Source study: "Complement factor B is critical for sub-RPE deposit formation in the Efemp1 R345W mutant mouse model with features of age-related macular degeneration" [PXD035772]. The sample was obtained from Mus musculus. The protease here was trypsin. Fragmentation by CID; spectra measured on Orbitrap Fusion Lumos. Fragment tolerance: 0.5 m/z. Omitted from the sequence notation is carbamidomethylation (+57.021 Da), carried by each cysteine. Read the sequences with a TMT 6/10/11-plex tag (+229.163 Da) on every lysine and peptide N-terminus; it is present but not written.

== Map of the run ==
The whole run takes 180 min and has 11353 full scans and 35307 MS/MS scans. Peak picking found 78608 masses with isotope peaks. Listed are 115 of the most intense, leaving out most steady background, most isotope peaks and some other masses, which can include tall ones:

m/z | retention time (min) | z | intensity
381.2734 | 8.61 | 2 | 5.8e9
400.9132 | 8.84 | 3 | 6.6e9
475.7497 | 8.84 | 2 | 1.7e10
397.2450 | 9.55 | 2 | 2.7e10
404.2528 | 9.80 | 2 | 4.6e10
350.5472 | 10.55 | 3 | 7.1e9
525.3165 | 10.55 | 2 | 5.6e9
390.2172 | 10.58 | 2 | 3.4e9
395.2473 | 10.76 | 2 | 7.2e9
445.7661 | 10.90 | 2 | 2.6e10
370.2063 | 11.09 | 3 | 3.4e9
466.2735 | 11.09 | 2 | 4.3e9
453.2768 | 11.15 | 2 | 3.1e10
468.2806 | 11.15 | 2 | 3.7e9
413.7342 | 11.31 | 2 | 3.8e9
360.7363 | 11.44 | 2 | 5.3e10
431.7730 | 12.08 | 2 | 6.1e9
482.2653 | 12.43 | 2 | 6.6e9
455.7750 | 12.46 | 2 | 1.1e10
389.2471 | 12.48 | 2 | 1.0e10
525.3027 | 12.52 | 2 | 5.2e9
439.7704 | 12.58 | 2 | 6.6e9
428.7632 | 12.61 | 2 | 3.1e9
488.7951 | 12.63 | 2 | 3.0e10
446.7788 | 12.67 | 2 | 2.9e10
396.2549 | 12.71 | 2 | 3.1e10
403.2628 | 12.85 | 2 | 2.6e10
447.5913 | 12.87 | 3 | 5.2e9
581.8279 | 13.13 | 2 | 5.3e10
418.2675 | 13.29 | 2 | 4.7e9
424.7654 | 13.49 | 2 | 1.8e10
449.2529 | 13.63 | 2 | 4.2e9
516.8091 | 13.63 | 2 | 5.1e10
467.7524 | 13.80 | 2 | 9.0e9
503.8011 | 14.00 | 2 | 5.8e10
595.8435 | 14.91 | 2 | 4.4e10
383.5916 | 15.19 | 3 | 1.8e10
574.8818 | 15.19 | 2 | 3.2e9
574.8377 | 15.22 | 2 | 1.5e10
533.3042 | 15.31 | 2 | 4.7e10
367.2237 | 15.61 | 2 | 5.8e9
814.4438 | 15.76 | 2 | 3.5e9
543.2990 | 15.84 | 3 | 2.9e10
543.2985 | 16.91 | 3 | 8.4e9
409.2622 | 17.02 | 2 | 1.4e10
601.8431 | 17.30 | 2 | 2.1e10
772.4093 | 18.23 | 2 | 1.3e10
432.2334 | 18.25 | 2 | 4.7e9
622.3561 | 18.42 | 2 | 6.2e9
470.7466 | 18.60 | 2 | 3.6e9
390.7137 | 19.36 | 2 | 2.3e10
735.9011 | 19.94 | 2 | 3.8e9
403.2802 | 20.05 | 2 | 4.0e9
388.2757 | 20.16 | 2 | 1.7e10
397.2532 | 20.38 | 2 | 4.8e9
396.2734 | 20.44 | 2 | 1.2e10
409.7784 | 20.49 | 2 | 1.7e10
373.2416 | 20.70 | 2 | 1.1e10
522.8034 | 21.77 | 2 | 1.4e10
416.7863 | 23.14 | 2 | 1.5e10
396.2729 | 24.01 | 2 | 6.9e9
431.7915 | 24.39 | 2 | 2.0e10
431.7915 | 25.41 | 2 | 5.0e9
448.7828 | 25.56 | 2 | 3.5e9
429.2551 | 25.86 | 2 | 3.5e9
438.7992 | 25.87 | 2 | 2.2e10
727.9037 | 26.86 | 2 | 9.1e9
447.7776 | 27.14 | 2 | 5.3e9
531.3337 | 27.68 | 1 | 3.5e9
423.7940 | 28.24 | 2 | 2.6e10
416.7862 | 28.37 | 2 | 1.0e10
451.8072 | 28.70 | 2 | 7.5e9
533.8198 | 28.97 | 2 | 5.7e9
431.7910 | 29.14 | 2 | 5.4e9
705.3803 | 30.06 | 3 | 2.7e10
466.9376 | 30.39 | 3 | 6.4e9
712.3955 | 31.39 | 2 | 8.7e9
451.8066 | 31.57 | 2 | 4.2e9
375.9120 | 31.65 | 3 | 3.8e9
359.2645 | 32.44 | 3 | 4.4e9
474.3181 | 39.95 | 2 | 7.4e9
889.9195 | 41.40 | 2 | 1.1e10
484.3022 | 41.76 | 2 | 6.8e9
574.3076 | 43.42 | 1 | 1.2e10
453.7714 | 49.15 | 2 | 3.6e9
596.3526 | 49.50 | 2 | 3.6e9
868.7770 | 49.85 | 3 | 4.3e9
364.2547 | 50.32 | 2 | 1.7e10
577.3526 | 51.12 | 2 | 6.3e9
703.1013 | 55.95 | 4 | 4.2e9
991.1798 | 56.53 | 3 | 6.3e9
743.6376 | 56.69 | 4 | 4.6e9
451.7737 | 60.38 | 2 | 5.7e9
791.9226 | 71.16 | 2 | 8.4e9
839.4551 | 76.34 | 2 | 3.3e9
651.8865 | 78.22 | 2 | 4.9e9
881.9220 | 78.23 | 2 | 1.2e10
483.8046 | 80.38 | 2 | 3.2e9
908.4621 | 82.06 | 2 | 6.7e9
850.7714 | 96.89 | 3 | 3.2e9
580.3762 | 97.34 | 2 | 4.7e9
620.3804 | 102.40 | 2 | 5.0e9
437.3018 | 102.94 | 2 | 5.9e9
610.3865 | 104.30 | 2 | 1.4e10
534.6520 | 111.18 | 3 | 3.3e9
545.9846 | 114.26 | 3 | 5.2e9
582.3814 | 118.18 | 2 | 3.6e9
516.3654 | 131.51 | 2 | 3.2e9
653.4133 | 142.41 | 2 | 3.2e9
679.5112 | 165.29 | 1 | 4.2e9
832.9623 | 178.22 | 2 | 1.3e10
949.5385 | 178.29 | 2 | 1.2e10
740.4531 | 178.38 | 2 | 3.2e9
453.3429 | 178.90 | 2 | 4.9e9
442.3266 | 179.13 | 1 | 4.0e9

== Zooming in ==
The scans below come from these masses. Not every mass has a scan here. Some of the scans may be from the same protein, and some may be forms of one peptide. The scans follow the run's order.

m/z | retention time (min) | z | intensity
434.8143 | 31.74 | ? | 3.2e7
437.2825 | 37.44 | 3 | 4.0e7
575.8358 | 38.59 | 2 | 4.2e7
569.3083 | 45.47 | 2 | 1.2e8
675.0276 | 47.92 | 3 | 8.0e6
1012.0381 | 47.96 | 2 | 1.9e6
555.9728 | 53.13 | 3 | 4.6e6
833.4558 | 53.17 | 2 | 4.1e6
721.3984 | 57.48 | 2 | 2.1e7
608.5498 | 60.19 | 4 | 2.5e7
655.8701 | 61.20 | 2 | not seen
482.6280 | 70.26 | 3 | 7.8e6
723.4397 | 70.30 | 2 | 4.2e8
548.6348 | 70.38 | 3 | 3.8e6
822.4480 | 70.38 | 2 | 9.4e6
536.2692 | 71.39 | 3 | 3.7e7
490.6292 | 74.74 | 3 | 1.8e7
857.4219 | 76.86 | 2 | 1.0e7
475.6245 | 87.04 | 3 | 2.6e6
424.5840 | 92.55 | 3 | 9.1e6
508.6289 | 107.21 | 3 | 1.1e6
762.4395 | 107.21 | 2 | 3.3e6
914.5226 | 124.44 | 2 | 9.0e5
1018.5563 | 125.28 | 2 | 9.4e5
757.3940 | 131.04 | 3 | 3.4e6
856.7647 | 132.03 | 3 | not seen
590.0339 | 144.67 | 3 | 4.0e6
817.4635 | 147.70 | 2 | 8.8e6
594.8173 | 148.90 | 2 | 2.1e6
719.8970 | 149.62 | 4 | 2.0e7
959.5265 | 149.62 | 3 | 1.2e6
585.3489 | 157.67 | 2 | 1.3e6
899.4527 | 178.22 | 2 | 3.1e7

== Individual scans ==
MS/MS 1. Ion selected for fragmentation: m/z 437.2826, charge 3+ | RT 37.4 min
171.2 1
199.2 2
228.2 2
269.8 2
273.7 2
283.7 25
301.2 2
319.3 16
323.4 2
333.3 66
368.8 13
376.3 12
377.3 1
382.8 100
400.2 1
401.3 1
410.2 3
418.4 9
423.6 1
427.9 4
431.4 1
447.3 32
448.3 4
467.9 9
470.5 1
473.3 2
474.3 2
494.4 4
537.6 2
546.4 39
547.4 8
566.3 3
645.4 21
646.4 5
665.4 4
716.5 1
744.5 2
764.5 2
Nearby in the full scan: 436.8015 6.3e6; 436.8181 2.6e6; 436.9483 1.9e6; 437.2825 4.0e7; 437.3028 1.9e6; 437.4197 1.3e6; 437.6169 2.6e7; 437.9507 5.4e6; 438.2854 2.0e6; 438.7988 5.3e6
Matches: {"AHQVVVAK": 0.99}
From: WD repeat-containing protein 1 (Wdr1, O88342)
What each peak is:
b3++ 283.7
b4++ 333.3
y1 376.3
y1 iso1 377.3
b5++ 382.8
a2 410.2
y6-H2O++ 427.9
y2 447.3
y2 iso1 448.3
b7++ 467.9
y3 546.4
y3 iso1 547.4
b3 566.3
y4 645.4
y4 iso1 646.4
b4 665.4
y5 744.5

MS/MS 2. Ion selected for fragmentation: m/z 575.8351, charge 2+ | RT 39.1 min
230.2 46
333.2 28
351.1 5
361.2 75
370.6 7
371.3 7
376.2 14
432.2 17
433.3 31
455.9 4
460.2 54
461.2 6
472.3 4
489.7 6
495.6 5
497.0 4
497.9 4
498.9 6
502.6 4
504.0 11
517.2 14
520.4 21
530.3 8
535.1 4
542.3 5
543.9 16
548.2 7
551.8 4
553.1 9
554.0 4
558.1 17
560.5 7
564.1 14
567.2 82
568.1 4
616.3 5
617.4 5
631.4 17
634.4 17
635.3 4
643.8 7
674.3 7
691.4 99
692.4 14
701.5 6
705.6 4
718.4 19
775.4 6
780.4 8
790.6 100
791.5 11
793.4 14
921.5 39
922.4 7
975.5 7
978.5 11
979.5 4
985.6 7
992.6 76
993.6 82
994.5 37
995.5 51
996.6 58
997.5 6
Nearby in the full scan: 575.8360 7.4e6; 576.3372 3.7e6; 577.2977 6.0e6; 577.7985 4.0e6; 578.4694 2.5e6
Matches: {"MVGNSGK": 0.99}
From: Protein-L-isoaspartate(D-aspartate) O-methyltransferase (Pcmt1, P23506)
What each peak is:
a1 333.2
b1 361.2
y1 376.2
a2 432.2
y2 433.3
b2 460.2
b2 iso1 461.2
b3 517.2
y3 520.4
p-H2O++ 567.2
y4-H2O 616.3
b4 631.4
y4 634.4
y4 iso1 635.3
y5-NH3 674.3
y5 691.4
y5 iso1 692.4
b5 718.4
b6 775.4
y6 790.6
y6 iso1 791.5

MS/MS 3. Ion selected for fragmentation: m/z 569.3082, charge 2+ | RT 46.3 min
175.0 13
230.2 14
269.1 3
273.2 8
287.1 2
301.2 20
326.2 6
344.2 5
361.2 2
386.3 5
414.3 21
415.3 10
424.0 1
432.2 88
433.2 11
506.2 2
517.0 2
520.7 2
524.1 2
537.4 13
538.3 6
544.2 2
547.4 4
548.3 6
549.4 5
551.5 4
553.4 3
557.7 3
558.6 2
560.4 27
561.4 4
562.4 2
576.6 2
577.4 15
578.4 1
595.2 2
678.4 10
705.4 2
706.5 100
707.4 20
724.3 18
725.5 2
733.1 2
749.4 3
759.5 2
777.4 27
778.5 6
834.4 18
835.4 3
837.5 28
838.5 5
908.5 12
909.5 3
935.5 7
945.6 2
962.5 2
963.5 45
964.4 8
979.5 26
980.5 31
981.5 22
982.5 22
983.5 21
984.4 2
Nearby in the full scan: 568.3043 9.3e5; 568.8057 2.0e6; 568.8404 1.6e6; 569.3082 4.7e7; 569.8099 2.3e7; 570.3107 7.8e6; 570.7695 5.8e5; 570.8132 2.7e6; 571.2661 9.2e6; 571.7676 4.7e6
Matches: {"ALYEAGER": 0.99}
From: Annexin A1 (Anxa1, P10107)
What each peak is:
y1 175.0
a1 273.2
y2-NH3 287.1
b1 301.2
y3-NH3 344.2
y3 361.2
a2 386.3
b2 414.3
y4 432.2
y4 iso1 433.2
y5-NH3 544.2
p-H2O++ 560.4
b3 577.4
b3 iso1 578.4
a4 678.4
b4 706.5
b4 iso1 707.4
y6 724.3
y6 iso1 725.5
a5 749.4
b5-H2O 759.5
b5 777.4
b5 iso1 778.5
b6 834.4
b6 iso1 835.4
y7 837.5
y7 iso1 838.5
a7 935.5
b7 963.5
b7 iso1 964.4

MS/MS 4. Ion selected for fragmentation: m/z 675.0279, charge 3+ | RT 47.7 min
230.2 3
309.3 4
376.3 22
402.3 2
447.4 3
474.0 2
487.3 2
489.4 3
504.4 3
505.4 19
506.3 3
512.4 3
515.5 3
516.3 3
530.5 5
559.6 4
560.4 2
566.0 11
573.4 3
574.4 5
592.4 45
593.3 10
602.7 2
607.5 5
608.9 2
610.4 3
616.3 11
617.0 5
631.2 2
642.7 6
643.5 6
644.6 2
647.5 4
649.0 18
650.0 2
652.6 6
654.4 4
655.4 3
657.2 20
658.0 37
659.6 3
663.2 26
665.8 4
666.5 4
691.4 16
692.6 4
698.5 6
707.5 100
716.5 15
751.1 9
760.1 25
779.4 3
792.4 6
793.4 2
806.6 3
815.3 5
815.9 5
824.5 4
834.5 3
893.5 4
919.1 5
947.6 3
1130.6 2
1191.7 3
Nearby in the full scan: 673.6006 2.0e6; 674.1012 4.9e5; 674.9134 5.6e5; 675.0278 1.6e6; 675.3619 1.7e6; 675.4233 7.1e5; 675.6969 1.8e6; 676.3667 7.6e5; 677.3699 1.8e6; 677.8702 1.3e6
Matches: {"QASGPSSSGAATTVSEK": 0.99}
From: CAP-Gly domain-containing linker protein 2 (Clip2, Q9Z0H8)
What each peak is:
y1 376.3
y2-H2O 487.3
y2 505.4
y2 iso1 506.3
b11++ 566.0
b4 573.4
y3-H2O 574.4
y3 592.4
y3 iso1 593.3
b12++ 616.3
b13-H2O++ 658.0
y4 691.4
y4 iso1 692.6
b14-H2O++ 707.5
b14++ 716.5
b15-H2O++ 751.1
b15++ 760.1
y5 792.4
y5 iso1 793.4
y6 893.5
b11 1130.6

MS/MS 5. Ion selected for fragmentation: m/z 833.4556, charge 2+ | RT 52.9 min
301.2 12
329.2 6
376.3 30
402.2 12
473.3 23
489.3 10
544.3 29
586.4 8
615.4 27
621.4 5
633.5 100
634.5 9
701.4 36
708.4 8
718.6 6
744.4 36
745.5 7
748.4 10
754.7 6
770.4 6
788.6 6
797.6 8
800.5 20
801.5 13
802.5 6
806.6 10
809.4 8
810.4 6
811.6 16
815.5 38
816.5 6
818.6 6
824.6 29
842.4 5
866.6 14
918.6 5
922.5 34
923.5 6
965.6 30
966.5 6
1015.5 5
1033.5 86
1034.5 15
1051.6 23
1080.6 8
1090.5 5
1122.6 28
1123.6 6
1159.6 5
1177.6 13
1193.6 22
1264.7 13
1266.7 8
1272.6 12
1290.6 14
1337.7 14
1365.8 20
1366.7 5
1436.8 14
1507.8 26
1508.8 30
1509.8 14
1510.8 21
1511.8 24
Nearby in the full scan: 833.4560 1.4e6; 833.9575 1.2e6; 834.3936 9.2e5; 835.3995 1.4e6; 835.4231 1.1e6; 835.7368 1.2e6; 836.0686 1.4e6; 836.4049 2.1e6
Matches: {"ATAAAESSDGSIK": 0.99}
From: Kalirin (Kalrn, A2CG49)
What each peak is:
b1 301.2
y1 376.3
b2 402.2
b3 473.3
y2 489.3
b4 544.3
b5 615.4
y4 633.5
y4 iso1 634.5
b6 744.4
b6 iso1 745.5
y5 748.4
y6-NH3 818.6
p-H2O++ 824.6
b8 918.6
y7 922.5
y7 iso1 923.5
b9-H2O 1015.5
b9 1033.5
y8 1051.6
b10 1090.5
y9 1122.6
y9 iso1 1123.6
b11-H2O 1159.6
b11 1177.6
y10 1193.6
y11 1264.7
b12-H2O 1272.6
b12 1290.6
y12 1365.8
y12 iso1 1366.7

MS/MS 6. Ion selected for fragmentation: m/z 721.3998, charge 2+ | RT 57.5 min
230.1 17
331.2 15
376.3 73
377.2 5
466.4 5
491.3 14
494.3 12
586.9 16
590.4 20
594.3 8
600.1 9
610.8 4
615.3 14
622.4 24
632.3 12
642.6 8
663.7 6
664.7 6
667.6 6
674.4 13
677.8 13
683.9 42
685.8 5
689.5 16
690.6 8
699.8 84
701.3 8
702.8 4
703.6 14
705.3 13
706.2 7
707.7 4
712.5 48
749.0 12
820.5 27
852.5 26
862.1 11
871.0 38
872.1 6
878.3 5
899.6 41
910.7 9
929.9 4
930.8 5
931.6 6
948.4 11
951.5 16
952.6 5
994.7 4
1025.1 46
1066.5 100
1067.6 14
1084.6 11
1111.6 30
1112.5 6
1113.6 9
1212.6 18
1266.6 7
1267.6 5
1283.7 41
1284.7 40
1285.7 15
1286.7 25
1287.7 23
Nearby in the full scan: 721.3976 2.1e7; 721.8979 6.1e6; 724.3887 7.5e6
Matches: {"TYQTEVDK": 0.99}
From: CAP-Gly domain-containing linker protein 2 (Clip2, Q9Z0H8)
What each peak is:
b1 331.2
y1 376.3
y1 iso1 377.2
a2 466.4
y2 491.3
b2 494.3
y3 590.4
a3 594.3
b3 622.4
y4-H2O 701.3
p-H2O++ 712.5
y5 820.5
b5 852.5
y6-NH3 931.6
y6 948.4
b6 951.5
b6 iso1 952.6
b7 1066.5
b7 iso1 1067.6
y7 1111.6
y7 iso1 1112.5

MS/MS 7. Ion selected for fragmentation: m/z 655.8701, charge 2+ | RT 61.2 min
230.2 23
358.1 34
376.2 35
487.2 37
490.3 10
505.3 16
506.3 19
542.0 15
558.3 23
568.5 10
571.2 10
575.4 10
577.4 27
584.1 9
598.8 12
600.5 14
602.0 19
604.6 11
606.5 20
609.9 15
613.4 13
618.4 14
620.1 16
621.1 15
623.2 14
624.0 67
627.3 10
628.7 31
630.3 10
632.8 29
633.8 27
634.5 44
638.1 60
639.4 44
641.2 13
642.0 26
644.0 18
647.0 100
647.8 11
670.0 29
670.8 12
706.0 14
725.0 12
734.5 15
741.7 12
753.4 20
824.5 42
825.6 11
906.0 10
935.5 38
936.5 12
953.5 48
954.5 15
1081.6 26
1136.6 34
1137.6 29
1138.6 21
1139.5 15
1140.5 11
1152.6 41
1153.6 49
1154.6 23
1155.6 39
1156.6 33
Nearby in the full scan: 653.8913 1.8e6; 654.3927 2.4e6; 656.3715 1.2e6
Matches: {"QEATFEK": 0.90}
From: Tapasin-related protein (Tapbpl, Q8VD31)
What each peak is:
b1 358.1
y1 376.2
b2 487.2
y2 505.3
b3 558.3
p-H2O++ 647.0
y4 753.4
y5 824.5
y5 iso1 825.6
b6 935.5
y6 953.5
y6 iso1 954.5

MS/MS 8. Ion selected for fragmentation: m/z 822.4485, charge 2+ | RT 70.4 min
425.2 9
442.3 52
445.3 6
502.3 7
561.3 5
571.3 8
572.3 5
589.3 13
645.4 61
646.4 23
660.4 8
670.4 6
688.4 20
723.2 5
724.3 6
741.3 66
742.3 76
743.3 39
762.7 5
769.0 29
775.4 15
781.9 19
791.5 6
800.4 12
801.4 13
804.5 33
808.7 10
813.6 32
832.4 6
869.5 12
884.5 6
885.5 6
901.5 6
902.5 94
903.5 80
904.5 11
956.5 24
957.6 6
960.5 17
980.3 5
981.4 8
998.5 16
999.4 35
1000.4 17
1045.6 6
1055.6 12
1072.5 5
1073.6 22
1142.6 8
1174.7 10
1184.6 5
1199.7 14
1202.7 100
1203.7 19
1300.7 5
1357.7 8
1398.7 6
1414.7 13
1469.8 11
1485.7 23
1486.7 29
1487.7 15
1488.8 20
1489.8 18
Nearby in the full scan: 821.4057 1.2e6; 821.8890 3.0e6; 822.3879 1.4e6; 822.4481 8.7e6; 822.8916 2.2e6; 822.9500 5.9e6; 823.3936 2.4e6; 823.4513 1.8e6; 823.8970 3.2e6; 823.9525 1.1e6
Matches: {"GGTGSVSGAGLEPVAR": 0.99}
From: Plakophilin-3 (Pkp3, Q9QY23)
What each peak is:
y4-NH3 425.2
y4 442.3
b3 445.3
b4 502.3
a5 561.3
y5 or b5-H2O 571.3
b5 589.3
a6 660.4
b6-H2O 670.4
b6 688.4
y7 741.3
b7 775.4
p-H2O++ 813.6
b8 832.4
y9 869.5
b9-H2O 885.5
y10 956.5
y10 iso1 957.6
b10 960.5
a11 1045.6
y11 or b11-H2O 1055.6
b11 1073.6
y12 1142.6
a12 1174.7
b12-H2O 1184.6
y13 1199.7
b12 1202.7
b12 iso1 1203.7
y14 1300.7
y15 1357.7
b14 1398.7
b15 1469.8

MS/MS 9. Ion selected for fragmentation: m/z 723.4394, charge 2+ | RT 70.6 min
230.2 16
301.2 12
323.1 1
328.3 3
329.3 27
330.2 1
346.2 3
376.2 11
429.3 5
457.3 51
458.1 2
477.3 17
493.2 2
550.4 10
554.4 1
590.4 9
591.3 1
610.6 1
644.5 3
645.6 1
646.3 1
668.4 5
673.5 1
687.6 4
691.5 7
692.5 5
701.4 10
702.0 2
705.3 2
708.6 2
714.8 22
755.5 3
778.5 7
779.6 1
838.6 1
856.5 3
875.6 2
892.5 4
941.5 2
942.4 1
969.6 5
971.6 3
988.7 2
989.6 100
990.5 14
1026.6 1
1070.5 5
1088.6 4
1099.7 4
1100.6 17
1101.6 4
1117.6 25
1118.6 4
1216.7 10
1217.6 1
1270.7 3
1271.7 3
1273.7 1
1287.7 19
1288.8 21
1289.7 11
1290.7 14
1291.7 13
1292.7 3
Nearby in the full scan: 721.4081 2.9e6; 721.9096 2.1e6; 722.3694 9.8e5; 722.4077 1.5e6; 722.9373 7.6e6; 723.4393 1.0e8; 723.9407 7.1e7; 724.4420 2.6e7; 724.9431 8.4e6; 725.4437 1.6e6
Matches: {"VQPNSTLTK": 0.99}
From: S-arrestin (Sag, P20443)
What each peak is:
a1 301.2
b1 329.3
y4++ 346.2
y1 376.2
a2 429.3
b2 457.3
b2 iso1 458.1
y2 477.3
y8-H2O++ 550.4
b3 554.4
y3 590.4
y3 iso1 591.3
b4 668.4
y4 691.5
b5 755.5
y5 778.5
y5 iso1 779.6
b6 856.5
y6-NH3 875.6
y6 892.5
b7 969.6
y7-H2O 971.6
y7 989.6
y7 iso1 990.5
b8 1070.5
y8-H2O 1099.7
y8-NH3 1100.6
y8-NH3 iso1 1101.6
y8 1117.6
y8 iso1 1118.6

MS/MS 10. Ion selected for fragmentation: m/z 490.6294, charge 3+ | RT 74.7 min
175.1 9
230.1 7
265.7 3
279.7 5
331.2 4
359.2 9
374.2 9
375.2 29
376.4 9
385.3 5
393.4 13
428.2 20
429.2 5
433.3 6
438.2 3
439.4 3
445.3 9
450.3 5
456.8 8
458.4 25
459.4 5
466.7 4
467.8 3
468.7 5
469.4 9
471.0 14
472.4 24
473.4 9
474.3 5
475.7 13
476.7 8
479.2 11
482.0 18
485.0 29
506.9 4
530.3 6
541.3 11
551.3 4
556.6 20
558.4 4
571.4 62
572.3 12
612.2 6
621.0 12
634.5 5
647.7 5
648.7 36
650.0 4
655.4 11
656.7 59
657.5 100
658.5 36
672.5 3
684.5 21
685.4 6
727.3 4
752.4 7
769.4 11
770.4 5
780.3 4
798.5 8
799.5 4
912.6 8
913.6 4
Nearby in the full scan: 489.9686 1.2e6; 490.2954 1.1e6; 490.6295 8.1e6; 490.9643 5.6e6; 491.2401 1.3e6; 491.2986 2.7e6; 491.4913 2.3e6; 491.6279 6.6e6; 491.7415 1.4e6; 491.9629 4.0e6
Matches: {"EVLINNINRR": 0.99}
From: Eukaryotic translation initiation factor 2 subunit 1 (Eif2s1, Q6ZWX6)
What each peak is:
y1 175.1
y4++ 279.7
b1 359.2
y3-NH3 428.2
y3-NH3 iso1 429.2
y3 445.3
y7++ 450.3
b6++ 456.8
b2 458.4
b2 iso1 459.4
p-H2O+++ 485.0
y8++ 506.9
y4-NH3 541.3
y9++ 556.6
y4 558.4
b3 571.4
b3 iso1 572.3
b9++ 648.7
y5-NH3 655.4
y5 672.5
b4 684.5
b4 iso1 685.4
y6-NH3 769.4
y6-NH3 iso1 770.4
b5 798.5
b5 iso1 799.5
b6 912.6
b6 iso1 913.6

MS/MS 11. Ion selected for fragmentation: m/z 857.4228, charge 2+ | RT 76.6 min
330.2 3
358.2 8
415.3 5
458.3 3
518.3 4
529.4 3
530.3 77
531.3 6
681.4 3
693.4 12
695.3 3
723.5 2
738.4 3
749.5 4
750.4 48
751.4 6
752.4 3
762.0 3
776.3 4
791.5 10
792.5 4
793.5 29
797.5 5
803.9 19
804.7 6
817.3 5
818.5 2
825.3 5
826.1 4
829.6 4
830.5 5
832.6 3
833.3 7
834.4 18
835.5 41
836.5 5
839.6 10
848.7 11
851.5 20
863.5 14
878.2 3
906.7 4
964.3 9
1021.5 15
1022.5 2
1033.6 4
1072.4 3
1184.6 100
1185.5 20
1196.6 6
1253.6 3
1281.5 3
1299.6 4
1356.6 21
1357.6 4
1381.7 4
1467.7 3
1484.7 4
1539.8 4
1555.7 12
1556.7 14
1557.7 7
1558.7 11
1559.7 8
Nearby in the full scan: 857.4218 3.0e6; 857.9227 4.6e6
Matches: {"QGDYGIP[Oxidation]GYGQTGR": 0.90}
From: Collagen alpha-5(VI) chain (Col6a5, A6H584)
What each peak is:
a1 330.2
b1 358.2
b2 415.3
y5 518.3
b3 530.3
b3 iso1 531.3
y6 681.4
b4 693.4
y7 738.4
b5 750.4
b5 iso1 751.4
y8-H2O 833.3
y8-NH3 834.4
a6 835.5
p-H2O++ 848.7
y8 851.5
b6 863.5
y10 1021.5
y10 iso1 1022.5
b8 1033.6
y11 1184.6
y11 iso1 1185.5
b9 1196.6
b10 1253.6
y12-H2O 1281.5
y12 1299.6
y13 1356.6
y13 iso1 1357.6
b11 1381.7
b13 1539.8

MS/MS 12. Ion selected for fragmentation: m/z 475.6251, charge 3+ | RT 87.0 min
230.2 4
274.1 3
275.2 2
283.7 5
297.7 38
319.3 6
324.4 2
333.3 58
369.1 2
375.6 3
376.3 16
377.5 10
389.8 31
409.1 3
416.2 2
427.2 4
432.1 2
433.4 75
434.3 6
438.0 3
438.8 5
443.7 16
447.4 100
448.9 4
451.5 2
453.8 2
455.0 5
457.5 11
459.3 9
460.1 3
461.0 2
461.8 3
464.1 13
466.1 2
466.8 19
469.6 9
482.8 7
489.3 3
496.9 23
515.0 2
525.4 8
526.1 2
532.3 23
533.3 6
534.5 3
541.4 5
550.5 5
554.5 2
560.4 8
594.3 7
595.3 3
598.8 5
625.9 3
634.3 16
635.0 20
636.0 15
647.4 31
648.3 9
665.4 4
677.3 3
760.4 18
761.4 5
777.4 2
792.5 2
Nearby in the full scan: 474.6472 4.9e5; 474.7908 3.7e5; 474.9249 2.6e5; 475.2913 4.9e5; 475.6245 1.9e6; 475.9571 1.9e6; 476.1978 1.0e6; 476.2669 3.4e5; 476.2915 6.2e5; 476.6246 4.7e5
Matches: {"INHALDVGK": 0.99}
From: Plakophilin-3 (Pkp3, Q9QY23)
What each peak is:
b3++ 297.7
b4++ 333.3
y1 376.3
b5++ 389.8
y2 433.4
y2 iso1 434.3
b6++ 447.4
p-H2O+++ 469.6
b7++ 496.9
b8++ 525.4
y3 532.3
y3 iso1 533.3
b3 594.3
b3 iso1 595.3
y4 647.4
y4 iso1 648.3
b4 665.4
y5 760.4

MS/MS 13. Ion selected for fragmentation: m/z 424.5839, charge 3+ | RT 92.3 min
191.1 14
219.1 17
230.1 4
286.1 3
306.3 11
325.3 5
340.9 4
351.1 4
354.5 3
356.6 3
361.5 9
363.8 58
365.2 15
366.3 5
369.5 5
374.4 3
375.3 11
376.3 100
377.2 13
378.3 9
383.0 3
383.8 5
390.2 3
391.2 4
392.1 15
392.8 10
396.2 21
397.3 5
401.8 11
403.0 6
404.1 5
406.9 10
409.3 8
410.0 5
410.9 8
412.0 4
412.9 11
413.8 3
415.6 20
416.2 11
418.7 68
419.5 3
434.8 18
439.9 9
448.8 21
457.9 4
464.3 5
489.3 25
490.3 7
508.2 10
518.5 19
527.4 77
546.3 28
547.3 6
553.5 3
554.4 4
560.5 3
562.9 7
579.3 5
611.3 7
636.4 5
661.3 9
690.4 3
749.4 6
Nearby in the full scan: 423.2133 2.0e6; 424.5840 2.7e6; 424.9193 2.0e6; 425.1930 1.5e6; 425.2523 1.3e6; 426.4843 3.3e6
Matches: {"FAYDGLK": 0.85, "FSFDLGK": 0.15}
The evidence is split between these peptides.
From: NADH-ubiquinone oxidoreductase 75 kDa subunit, mitochondrial (Ndufs1, Q91VD9)
What each peak is (top candidate):
b4++ 363.8
y1 376.3
b5++ 392.1
y5++ 412.9
p-H2O+++ 418.7
y2 489.3
y2 iso1 490.3
y3 546.3
y3 iso1 547.3
b3 611.3
y4 661.3

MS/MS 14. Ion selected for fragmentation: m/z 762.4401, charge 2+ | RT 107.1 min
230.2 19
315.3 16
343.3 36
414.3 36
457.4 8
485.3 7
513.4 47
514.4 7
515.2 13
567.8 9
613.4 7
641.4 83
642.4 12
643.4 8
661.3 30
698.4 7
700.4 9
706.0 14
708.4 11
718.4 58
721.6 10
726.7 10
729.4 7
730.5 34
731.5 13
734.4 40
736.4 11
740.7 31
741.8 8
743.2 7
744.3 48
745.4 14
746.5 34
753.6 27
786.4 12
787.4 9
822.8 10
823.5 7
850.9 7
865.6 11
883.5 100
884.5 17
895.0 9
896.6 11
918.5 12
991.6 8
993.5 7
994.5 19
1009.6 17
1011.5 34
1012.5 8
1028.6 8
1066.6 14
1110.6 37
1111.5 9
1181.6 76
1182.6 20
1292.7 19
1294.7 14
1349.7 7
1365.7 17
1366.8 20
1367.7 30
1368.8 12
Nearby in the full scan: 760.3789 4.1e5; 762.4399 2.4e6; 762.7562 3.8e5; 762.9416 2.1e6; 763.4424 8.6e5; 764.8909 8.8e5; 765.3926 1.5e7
Matches: {"IAVQPGTLGPQ[Deamidated]GR": 0.98}
From: Collagen alpha-2(IV) chain (Col4a2, P08122)
What each peak is:
a1 315.3
b1 343.3
b2 414.3
a3 485.3
b3 513.4
b3 iso1 514.4
y5 515.2
a4 613.4
b4 641.4
b4 iso1 642.4
b5-NH3 721.6
y7 729.4
p-H2O++ 753.6
y8 786.4
y9 883.5
y9 iso1 884.5
b7 896.6
b8-H2O 991.6
y10-H2O 993.5
y10-NH3 994.5
b8 1009.6
y10 1011.5
y10 iso1 1012.5
b9 1066.6
y11 1110.6
y11 iso1 1111.5
y12 1181.6
y12 iso1 1182.6
b11 1292.7
b12 1349.7

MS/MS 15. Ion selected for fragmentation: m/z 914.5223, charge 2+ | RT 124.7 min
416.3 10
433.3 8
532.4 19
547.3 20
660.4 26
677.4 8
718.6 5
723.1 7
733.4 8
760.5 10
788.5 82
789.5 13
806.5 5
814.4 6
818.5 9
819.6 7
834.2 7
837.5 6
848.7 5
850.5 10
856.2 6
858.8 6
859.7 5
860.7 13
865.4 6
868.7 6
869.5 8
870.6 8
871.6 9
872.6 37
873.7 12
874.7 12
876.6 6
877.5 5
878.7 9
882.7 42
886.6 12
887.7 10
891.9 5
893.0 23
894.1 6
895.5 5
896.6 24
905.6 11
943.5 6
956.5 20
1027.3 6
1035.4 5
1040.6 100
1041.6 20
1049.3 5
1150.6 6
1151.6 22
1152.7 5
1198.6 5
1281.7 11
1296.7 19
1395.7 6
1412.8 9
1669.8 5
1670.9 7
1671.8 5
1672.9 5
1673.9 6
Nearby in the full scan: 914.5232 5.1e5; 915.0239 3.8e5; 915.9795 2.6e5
Matches: {"SVMLQPAPQDVGK": 0.99}
From: S-arrestin (Sag, P20443)
What each peak is:
b2 416.3
y2 433.3
y3 532.4
b3 547.3
b4 660.4
a5 760.5
b5 788.5
b5 iso1 789.5
y6 872.6
y6 iso1 873.7
p-H2O++ 905.6
y7 943.5
b7 956.5
y8 1040.6
y8 iso1 1041.6
y9-H2O 1150.6
y9-NH3 1151.6
y9-NH3 iso1 1152.7
y10 1281.7
b10 1296.7
y11 1412.8

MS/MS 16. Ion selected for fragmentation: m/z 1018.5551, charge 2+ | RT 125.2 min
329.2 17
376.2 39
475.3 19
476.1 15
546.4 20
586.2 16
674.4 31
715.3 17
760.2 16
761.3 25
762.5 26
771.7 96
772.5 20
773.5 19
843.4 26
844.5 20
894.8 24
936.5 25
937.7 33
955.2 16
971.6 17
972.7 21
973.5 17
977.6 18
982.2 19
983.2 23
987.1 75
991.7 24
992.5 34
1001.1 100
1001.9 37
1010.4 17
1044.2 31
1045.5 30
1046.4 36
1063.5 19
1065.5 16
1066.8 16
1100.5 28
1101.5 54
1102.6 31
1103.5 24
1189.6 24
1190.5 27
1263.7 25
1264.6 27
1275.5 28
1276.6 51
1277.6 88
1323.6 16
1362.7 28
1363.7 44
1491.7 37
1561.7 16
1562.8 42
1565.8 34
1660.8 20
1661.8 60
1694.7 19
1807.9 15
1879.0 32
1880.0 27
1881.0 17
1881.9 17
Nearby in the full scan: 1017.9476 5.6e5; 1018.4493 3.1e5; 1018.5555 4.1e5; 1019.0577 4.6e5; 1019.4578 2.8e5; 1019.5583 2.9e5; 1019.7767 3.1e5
Matches: {"LENQEQEYVQAVK": 0.90}
From: Annexin A1 (Anxa1, P10107)
What each peak is:
y1 376.2
y2 475.3
y3 546.4
b3 586.2
y4 674.4
b5 843.4
y6 936.5
b6 971.6
p-NH3++ 1010.4
y7 1065.5
b7 1100.5
b8 1263.7
b9 1362.7
b11 1561.7
b12 1660.8

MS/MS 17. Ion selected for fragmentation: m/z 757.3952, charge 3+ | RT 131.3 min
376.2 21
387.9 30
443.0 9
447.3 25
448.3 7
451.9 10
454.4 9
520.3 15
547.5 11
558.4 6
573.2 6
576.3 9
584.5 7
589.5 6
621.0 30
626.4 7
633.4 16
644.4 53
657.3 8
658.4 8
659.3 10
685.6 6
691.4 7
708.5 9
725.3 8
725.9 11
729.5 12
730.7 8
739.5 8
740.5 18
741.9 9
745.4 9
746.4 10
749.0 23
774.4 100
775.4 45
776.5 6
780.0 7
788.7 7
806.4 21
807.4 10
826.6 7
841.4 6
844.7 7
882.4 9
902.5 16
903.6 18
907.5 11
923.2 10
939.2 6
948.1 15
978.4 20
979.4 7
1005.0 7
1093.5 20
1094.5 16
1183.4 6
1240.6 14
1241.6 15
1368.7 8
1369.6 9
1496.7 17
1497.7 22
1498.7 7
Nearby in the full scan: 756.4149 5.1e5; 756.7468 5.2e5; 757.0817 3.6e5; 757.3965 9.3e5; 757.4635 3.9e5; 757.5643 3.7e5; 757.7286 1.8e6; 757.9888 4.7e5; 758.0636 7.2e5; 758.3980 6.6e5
Matches: {"QTEAFTADFQQPTEAK": 0.99}
From: Serine protease inhibitor A3K (Serpina3k, P07759)
What each peak is:
y1 376.2
y5++ 387.9
y2 447.3
y2 iso1 448.3
y6++ 451.9
b6++ 454.4
b8++ 547.5
y3-H2O 558.4
y3 576.3
y8++ 589.5
b9++ 621.0
b4 659.3
b11++ 749.0
y5 774.4
y5 iso1 775.4
b5 or y12++ 806.4
y6 902.5
b14-H2O++ 903.6
b6 907.5
b15++ or y15-H2O++ 948.1
b7 978.4
b7 iso1 979.4
b8 1093.5
b8 iso1 1094.5
b9 1240.6
b10 1368.7
b10 iso1 1369.6
b11 1496.7

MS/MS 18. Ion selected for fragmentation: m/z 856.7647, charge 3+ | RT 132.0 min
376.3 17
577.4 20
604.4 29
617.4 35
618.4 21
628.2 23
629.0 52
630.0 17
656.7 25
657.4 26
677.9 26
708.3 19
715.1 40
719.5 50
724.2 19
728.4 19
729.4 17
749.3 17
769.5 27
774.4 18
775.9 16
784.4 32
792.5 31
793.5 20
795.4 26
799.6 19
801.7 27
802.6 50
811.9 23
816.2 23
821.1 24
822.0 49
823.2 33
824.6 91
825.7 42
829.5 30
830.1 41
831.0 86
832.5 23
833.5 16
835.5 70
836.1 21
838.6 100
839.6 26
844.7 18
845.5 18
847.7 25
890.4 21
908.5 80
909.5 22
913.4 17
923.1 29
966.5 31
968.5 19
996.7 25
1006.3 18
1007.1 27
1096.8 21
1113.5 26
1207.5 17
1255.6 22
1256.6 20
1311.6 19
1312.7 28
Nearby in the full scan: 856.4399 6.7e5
Matches: {"NLNHSLPSDFTFQNM[Oxidation]NSK": 0.99}
From: Serine/threonine-protein kinase 38 (Stk38, Q91VJ4)
What each peak is:
y1 376.3
y3 577.4
b9++ 604.4
b10++ 677.9
b4 708.3
b11-H2O++ 719.5
b11++ 728.4
b5 795.4
y12++ 831.0
y5 838.6
y5 iso1 839.6
b6-H2O 890.4
b6 908.5
b6 iso1 909.5
b14++ 923.1
y6 966.5
b15++ 996.7
y7 1113.5
b9 1207.5

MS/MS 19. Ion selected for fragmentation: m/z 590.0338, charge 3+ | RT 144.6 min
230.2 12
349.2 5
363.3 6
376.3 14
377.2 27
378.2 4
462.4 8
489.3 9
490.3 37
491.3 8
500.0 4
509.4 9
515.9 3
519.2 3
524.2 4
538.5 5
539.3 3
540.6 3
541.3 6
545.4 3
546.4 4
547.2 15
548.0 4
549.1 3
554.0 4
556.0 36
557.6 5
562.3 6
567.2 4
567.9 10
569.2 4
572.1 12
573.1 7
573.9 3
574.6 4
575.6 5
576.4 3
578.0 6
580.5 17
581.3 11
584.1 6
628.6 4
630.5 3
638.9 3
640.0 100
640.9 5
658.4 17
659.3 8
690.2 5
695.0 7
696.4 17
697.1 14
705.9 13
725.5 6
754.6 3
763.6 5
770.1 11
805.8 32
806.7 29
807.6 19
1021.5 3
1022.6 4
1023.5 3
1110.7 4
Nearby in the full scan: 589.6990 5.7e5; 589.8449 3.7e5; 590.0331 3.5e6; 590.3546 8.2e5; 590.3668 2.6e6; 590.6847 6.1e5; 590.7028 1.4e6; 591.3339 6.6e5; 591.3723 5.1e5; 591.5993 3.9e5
Matches: {"FIPAPPSSPLRK": 0.90}
From: CCR4-NOT transcription complex subunit 10 (Cnot10, Q8BH15)
What each peak is:
a1 349.2
y1 376.3
b1 377.2
b1 iso1 378.2
a2 462.4
b2 490.3
b2 iso1 491.3
y8-H2O++ or y8-NH3++ 547.2
y8++ 556.0
b9++ 562.3
y10++ 640.0
b4 658.4
b4 iso1 659.3
y11++ 696.4
y4-NH3 725.5
y8 1110.7

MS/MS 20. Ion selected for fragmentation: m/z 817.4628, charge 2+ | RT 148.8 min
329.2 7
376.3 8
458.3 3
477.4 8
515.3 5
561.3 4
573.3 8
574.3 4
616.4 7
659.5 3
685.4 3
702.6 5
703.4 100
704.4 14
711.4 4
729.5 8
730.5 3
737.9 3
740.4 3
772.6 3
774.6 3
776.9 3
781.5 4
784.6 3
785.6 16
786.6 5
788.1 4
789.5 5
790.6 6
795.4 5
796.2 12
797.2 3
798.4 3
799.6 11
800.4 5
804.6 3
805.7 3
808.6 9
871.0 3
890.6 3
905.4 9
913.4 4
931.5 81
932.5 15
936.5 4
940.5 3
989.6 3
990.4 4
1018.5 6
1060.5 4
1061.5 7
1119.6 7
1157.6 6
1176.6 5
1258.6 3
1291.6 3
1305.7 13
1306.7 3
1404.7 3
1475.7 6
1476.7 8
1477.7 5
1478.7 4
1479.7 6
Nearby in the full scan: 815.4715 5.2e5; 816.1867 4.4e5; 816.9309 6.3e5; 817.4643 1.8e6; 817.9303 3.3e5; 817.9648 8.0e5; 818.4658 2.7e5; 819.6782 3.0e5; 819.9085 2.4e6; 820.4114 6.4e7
Matches: {"VWTLSDPETK": 0.99}
From: WD repeat-containing protein 1 (Wdr1, O88342)
What each peak is:
b1 329.2
y1 376.3
y2 477.4
b2 515.3
b3 616.4
y4-H2O 685.4
y4 703.4
y4 iso1 704.4
b4-H2O 711.4
b4 729.5
b4 iso1 730.5
b5-H2O 798.4
p-H2O++ 808.6
y6 905.4
b6-H2O 913.4
b6 931.5
b6 iso1 932.5
y7 1018.5
y8 1119.6
b8 1157.6
b9 1258.6
y9 1305.7
y9 iso1 1306.7

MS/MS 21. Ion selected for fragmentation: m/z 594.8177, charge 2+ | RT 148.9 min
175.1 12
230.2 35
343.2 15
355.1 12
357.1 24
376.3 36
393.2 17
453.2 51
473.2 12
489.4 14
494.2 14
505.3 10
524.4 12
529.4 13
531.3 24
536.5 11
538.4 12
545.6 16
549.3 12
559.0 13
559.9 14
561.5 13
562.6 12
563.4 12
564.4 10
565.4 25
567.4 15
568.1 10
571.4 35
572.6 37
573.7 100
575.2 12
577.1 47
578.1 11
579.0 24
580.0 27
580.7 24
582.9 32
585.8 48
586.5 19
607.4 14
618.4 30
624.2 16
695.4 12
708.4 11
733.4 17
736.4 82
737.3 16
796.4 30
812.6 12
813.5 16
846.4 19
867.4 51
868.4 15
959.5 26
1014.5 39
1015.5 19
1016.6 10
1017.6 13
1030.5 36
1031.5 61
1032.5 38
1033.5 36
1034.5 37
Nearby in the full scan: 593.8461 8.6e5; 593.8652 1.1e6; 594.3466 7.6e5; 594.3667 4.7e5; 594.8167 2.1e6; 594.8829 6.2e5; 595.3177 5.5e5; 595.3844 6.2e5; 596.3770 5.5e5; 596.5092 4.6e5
Matches: {"YTLEMFR": 0.95}
From: Tumor necrosis factor alpha-induced protein 3 (Tnfaip3, Q60769)
What each peak is:
y1 175.1
b1 393.2
y3 453.2
b2 494.2
p-H2O++ 585.8
b3 607.4
y5 695.4
a4 708.4
b4 736.4
b4 iso1 737.3
y6 796.4
b5 867.4
b5 iso1 868.4
b6 1014.5
b6 iso1 1015.5

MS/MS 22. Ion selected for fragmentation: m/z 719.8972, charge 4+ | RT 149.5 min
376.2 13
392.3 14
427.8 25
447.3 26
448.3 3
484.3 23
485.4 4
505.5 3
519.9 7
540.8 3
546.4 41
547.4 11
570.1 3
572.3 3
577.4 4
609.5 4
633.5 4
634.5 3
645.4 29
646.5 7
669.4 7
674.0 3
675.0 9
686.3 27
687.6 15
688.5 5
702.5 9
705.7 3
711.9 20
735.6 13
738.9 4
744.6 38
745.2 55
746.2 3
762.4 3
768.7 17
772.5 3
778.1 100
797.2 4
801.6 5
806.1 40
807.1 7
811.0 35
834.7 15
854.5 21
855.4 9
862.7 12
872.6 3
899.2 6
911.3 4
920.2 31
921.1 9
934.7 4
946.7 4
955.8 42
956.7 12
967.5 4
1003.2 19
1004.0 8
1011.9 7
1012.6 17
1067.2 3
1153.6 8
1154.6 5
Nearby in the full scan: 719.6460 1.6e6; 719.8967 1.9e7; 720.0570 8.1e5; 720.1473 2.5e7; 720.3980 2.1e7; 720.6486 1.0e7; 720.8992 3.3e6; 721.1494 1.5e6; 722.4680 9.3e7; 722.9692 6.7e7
Compared with scan 1, this peptide measures about 1566.73 Da heavier. Recurring here: that scan's y1, y2, y3, y4 and y5. Moved by the same mass, divided by the ion's charge: scan 1's b3++ to 1067.2 (b17++ here).
Matches: {"NIDNPAIADIYTEHAHQVVVAK": 0.99}
From: WD repeat-containing protein 1 (Wdr1, O88342)
What each peak is:
y1 376.2
b5++ 392.3
b6++ or y6-H2O++ 427.8
y2 447.3
y2 iso1 448.3
b7++ 484.3
y3 546.4
y3 iso1 547.4
b3 572.3
y9++ 609.5
y4 645.4
y4 iso1 646.5
y10++ 674.0
b4 686.3
b17+++ 711.9
y5 744.6
b19+++ 778.1
y12++ 806.1
b20+++ 811.0
b21+++ 834.7
b6 854.5
b6 iso1 855.4
y13++ 862.7
y6 872.6
b14++ 899.2
y14++ 920.2
b15++ 934.7
y15++ 955.8
b7 967.5
b16++ or y16-H2O++ 1003.2
b17++ 1067.2
b9 1153.6
b9 iso1 1154.6

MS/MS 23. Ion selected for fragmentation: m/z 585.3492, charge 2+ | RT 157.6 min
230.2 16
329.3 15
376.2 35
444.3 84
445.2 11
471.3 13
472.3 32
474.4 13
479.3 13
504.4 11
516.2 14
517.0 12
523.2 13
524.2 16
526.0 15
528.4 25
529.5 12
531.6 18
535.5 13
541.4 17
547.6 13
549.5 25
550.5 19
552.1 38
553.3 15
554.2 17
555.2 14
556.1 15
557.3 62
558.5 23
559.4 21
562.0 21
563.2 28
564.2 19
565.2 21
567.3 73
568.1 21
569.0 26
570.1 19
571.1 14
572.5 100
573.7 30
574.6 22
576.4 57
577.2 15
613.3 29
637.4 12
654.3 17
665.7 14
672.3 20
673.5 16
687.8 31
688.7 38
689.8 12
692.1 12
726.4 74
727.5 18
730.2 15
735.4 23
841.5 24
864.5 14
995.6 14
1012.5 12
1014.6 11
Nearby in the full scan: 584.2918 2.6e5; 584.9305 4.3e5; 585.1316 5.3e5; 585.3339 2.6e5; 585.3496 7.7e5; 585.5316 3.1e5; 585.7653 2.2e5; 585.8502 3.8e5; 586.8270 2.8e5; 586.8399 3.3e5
Matches: {"VDIPPLMR": 0.90}
From: TBC domain-containing protein kinase-like protein (Tbck, Q8BM85)
What each peak is:
b1 329.3
b2 444.3
b2 iso1 445.2
y4 516.2
b3 557.3
b3 iso1 558.5
p-H2O++ 576.4
y5 613.3
b4 654.3
y6 726.4
y6 iso1 727.5
y7 841.5
b6 864.5
b7 995.6

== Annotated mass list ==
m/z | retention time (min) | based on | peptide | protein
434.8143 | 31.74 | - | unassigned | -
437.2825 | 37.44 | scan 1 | AHQVVVAK | Wdr1
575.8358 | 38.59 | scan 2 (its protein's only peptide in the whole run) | MVGNSGK | Pcmt1 (rests on one peptide)
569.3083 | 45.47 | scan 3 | ALYEAGER | Anxa1
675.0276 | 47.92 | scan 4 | QASGPSSSGAATTVSEK | Clip2
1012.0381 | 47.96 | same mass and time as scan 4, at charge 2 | QASGPSSSGAATTVSEK | Clip2
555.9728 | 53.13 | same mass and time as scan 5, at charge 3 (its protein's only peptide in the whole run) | ATAAAESSDGSIK | Kalrn (rests on one peptide)
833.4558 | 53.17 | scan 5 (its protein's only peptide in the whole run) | ATAAAESSDGSIK | Kalrn (rests on one peptide)
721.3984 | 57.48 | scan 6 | TYQTEVDK | Clip2
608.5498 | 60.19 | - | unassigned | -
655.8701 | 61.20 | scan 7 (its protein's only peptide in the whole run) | QEATFEK | Tapbpl (rests on one peptide)
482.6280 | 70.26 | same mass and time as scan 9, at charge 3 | VQPNSTLTK | Sag
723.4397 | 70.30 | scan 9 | VQPNSTLTK | Sag
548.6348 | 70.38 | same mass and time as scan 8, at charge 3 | GGTGSVSGAGLEPVAR | Pkp3
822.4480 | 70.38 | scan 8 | GGTGSVSGAGLEPVAR | Pkp3
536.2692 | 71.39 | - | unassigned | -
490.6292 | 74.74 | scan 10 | EVLINNINRR | Eif2s1
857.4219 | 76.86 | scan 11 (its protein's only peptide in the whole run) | QGDYGIP[Oxidation]GYGQTGR | Col6a5 (rests on one peptide)
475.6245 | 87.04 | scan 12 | INHALDVGK | Pkp3
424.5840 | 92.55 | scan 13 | FAYDGLK | Ndufs1
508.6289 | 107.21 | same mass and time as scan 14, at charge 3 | IAVQPGTLGPQ[Deamidated]GR | Col4a2
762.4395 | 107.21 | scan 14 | IAVQPGTLGPQ[Deamidated]GR | Col4a2
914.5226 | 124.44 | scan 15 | SVMLQPAPQDVGK | Sag
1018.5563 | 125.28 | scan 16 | LENQEQEYVQAVK | Anxa1
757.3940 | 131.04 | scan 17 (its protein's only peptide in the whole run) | QTEAFTADFQQPTEAK | Serpina3k (rests on one peptide)
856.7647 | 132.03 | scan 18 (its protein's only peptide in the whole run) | NLNHSLPSDFTFQNM[Oxidation]NSK | Stk38 (rests on one peptide)
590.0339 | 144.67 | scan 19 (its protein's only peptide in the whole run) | FIPAPPSSPLRK | Cnot10 (rests on one peptide)
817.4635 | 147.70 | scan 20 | VWTLSDPETK | Wdr1
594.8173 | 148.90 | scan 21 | YTLEMFR | Tnfaip3
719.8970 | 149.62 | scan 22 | NIDNPAIADIYTEHAHQVVVAK | Wdr1
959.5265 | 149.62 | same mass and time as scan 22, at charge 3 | NIDNPAIADIYTEHAHQVVVAK | Wdr1
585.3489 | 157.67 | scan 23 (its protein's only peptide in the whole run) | VDIPPLMR | Tbck (rests on one peptide)
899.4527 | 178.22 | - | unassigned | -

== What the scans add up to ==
- Scans 1, 20 and 22: 3 peptides of WD repeat-containing protein 1 (Wdr1, O88342). These scans cover residues 44-65 and 558-567 of its 606 residues.
- Scans 3 and 16: 2 peptides of Annexin A1 (Anxa1, P10107). These scans cover residues 14-26 and 205-212 of its 346 residues.
- Scans 4 and 6: 2 peptides of CAP-Gly domain-containing linker protein 2 (Clip2, Q9Z0H8). These scans cover residues 48-64 and 574-581 of its 1047 residues.
- Scans 8 and 12: 2 peptides of Plakophilin-3 (Pkp3, Q9QY23). These scans cover residues 262-277 and 510-518 of its 797 residues.
- Scans 9 and 15: 2 peptides of S-arrestin (Sag, P20443). These scans cover residues 130-142 and 269-277 of its 403 residues.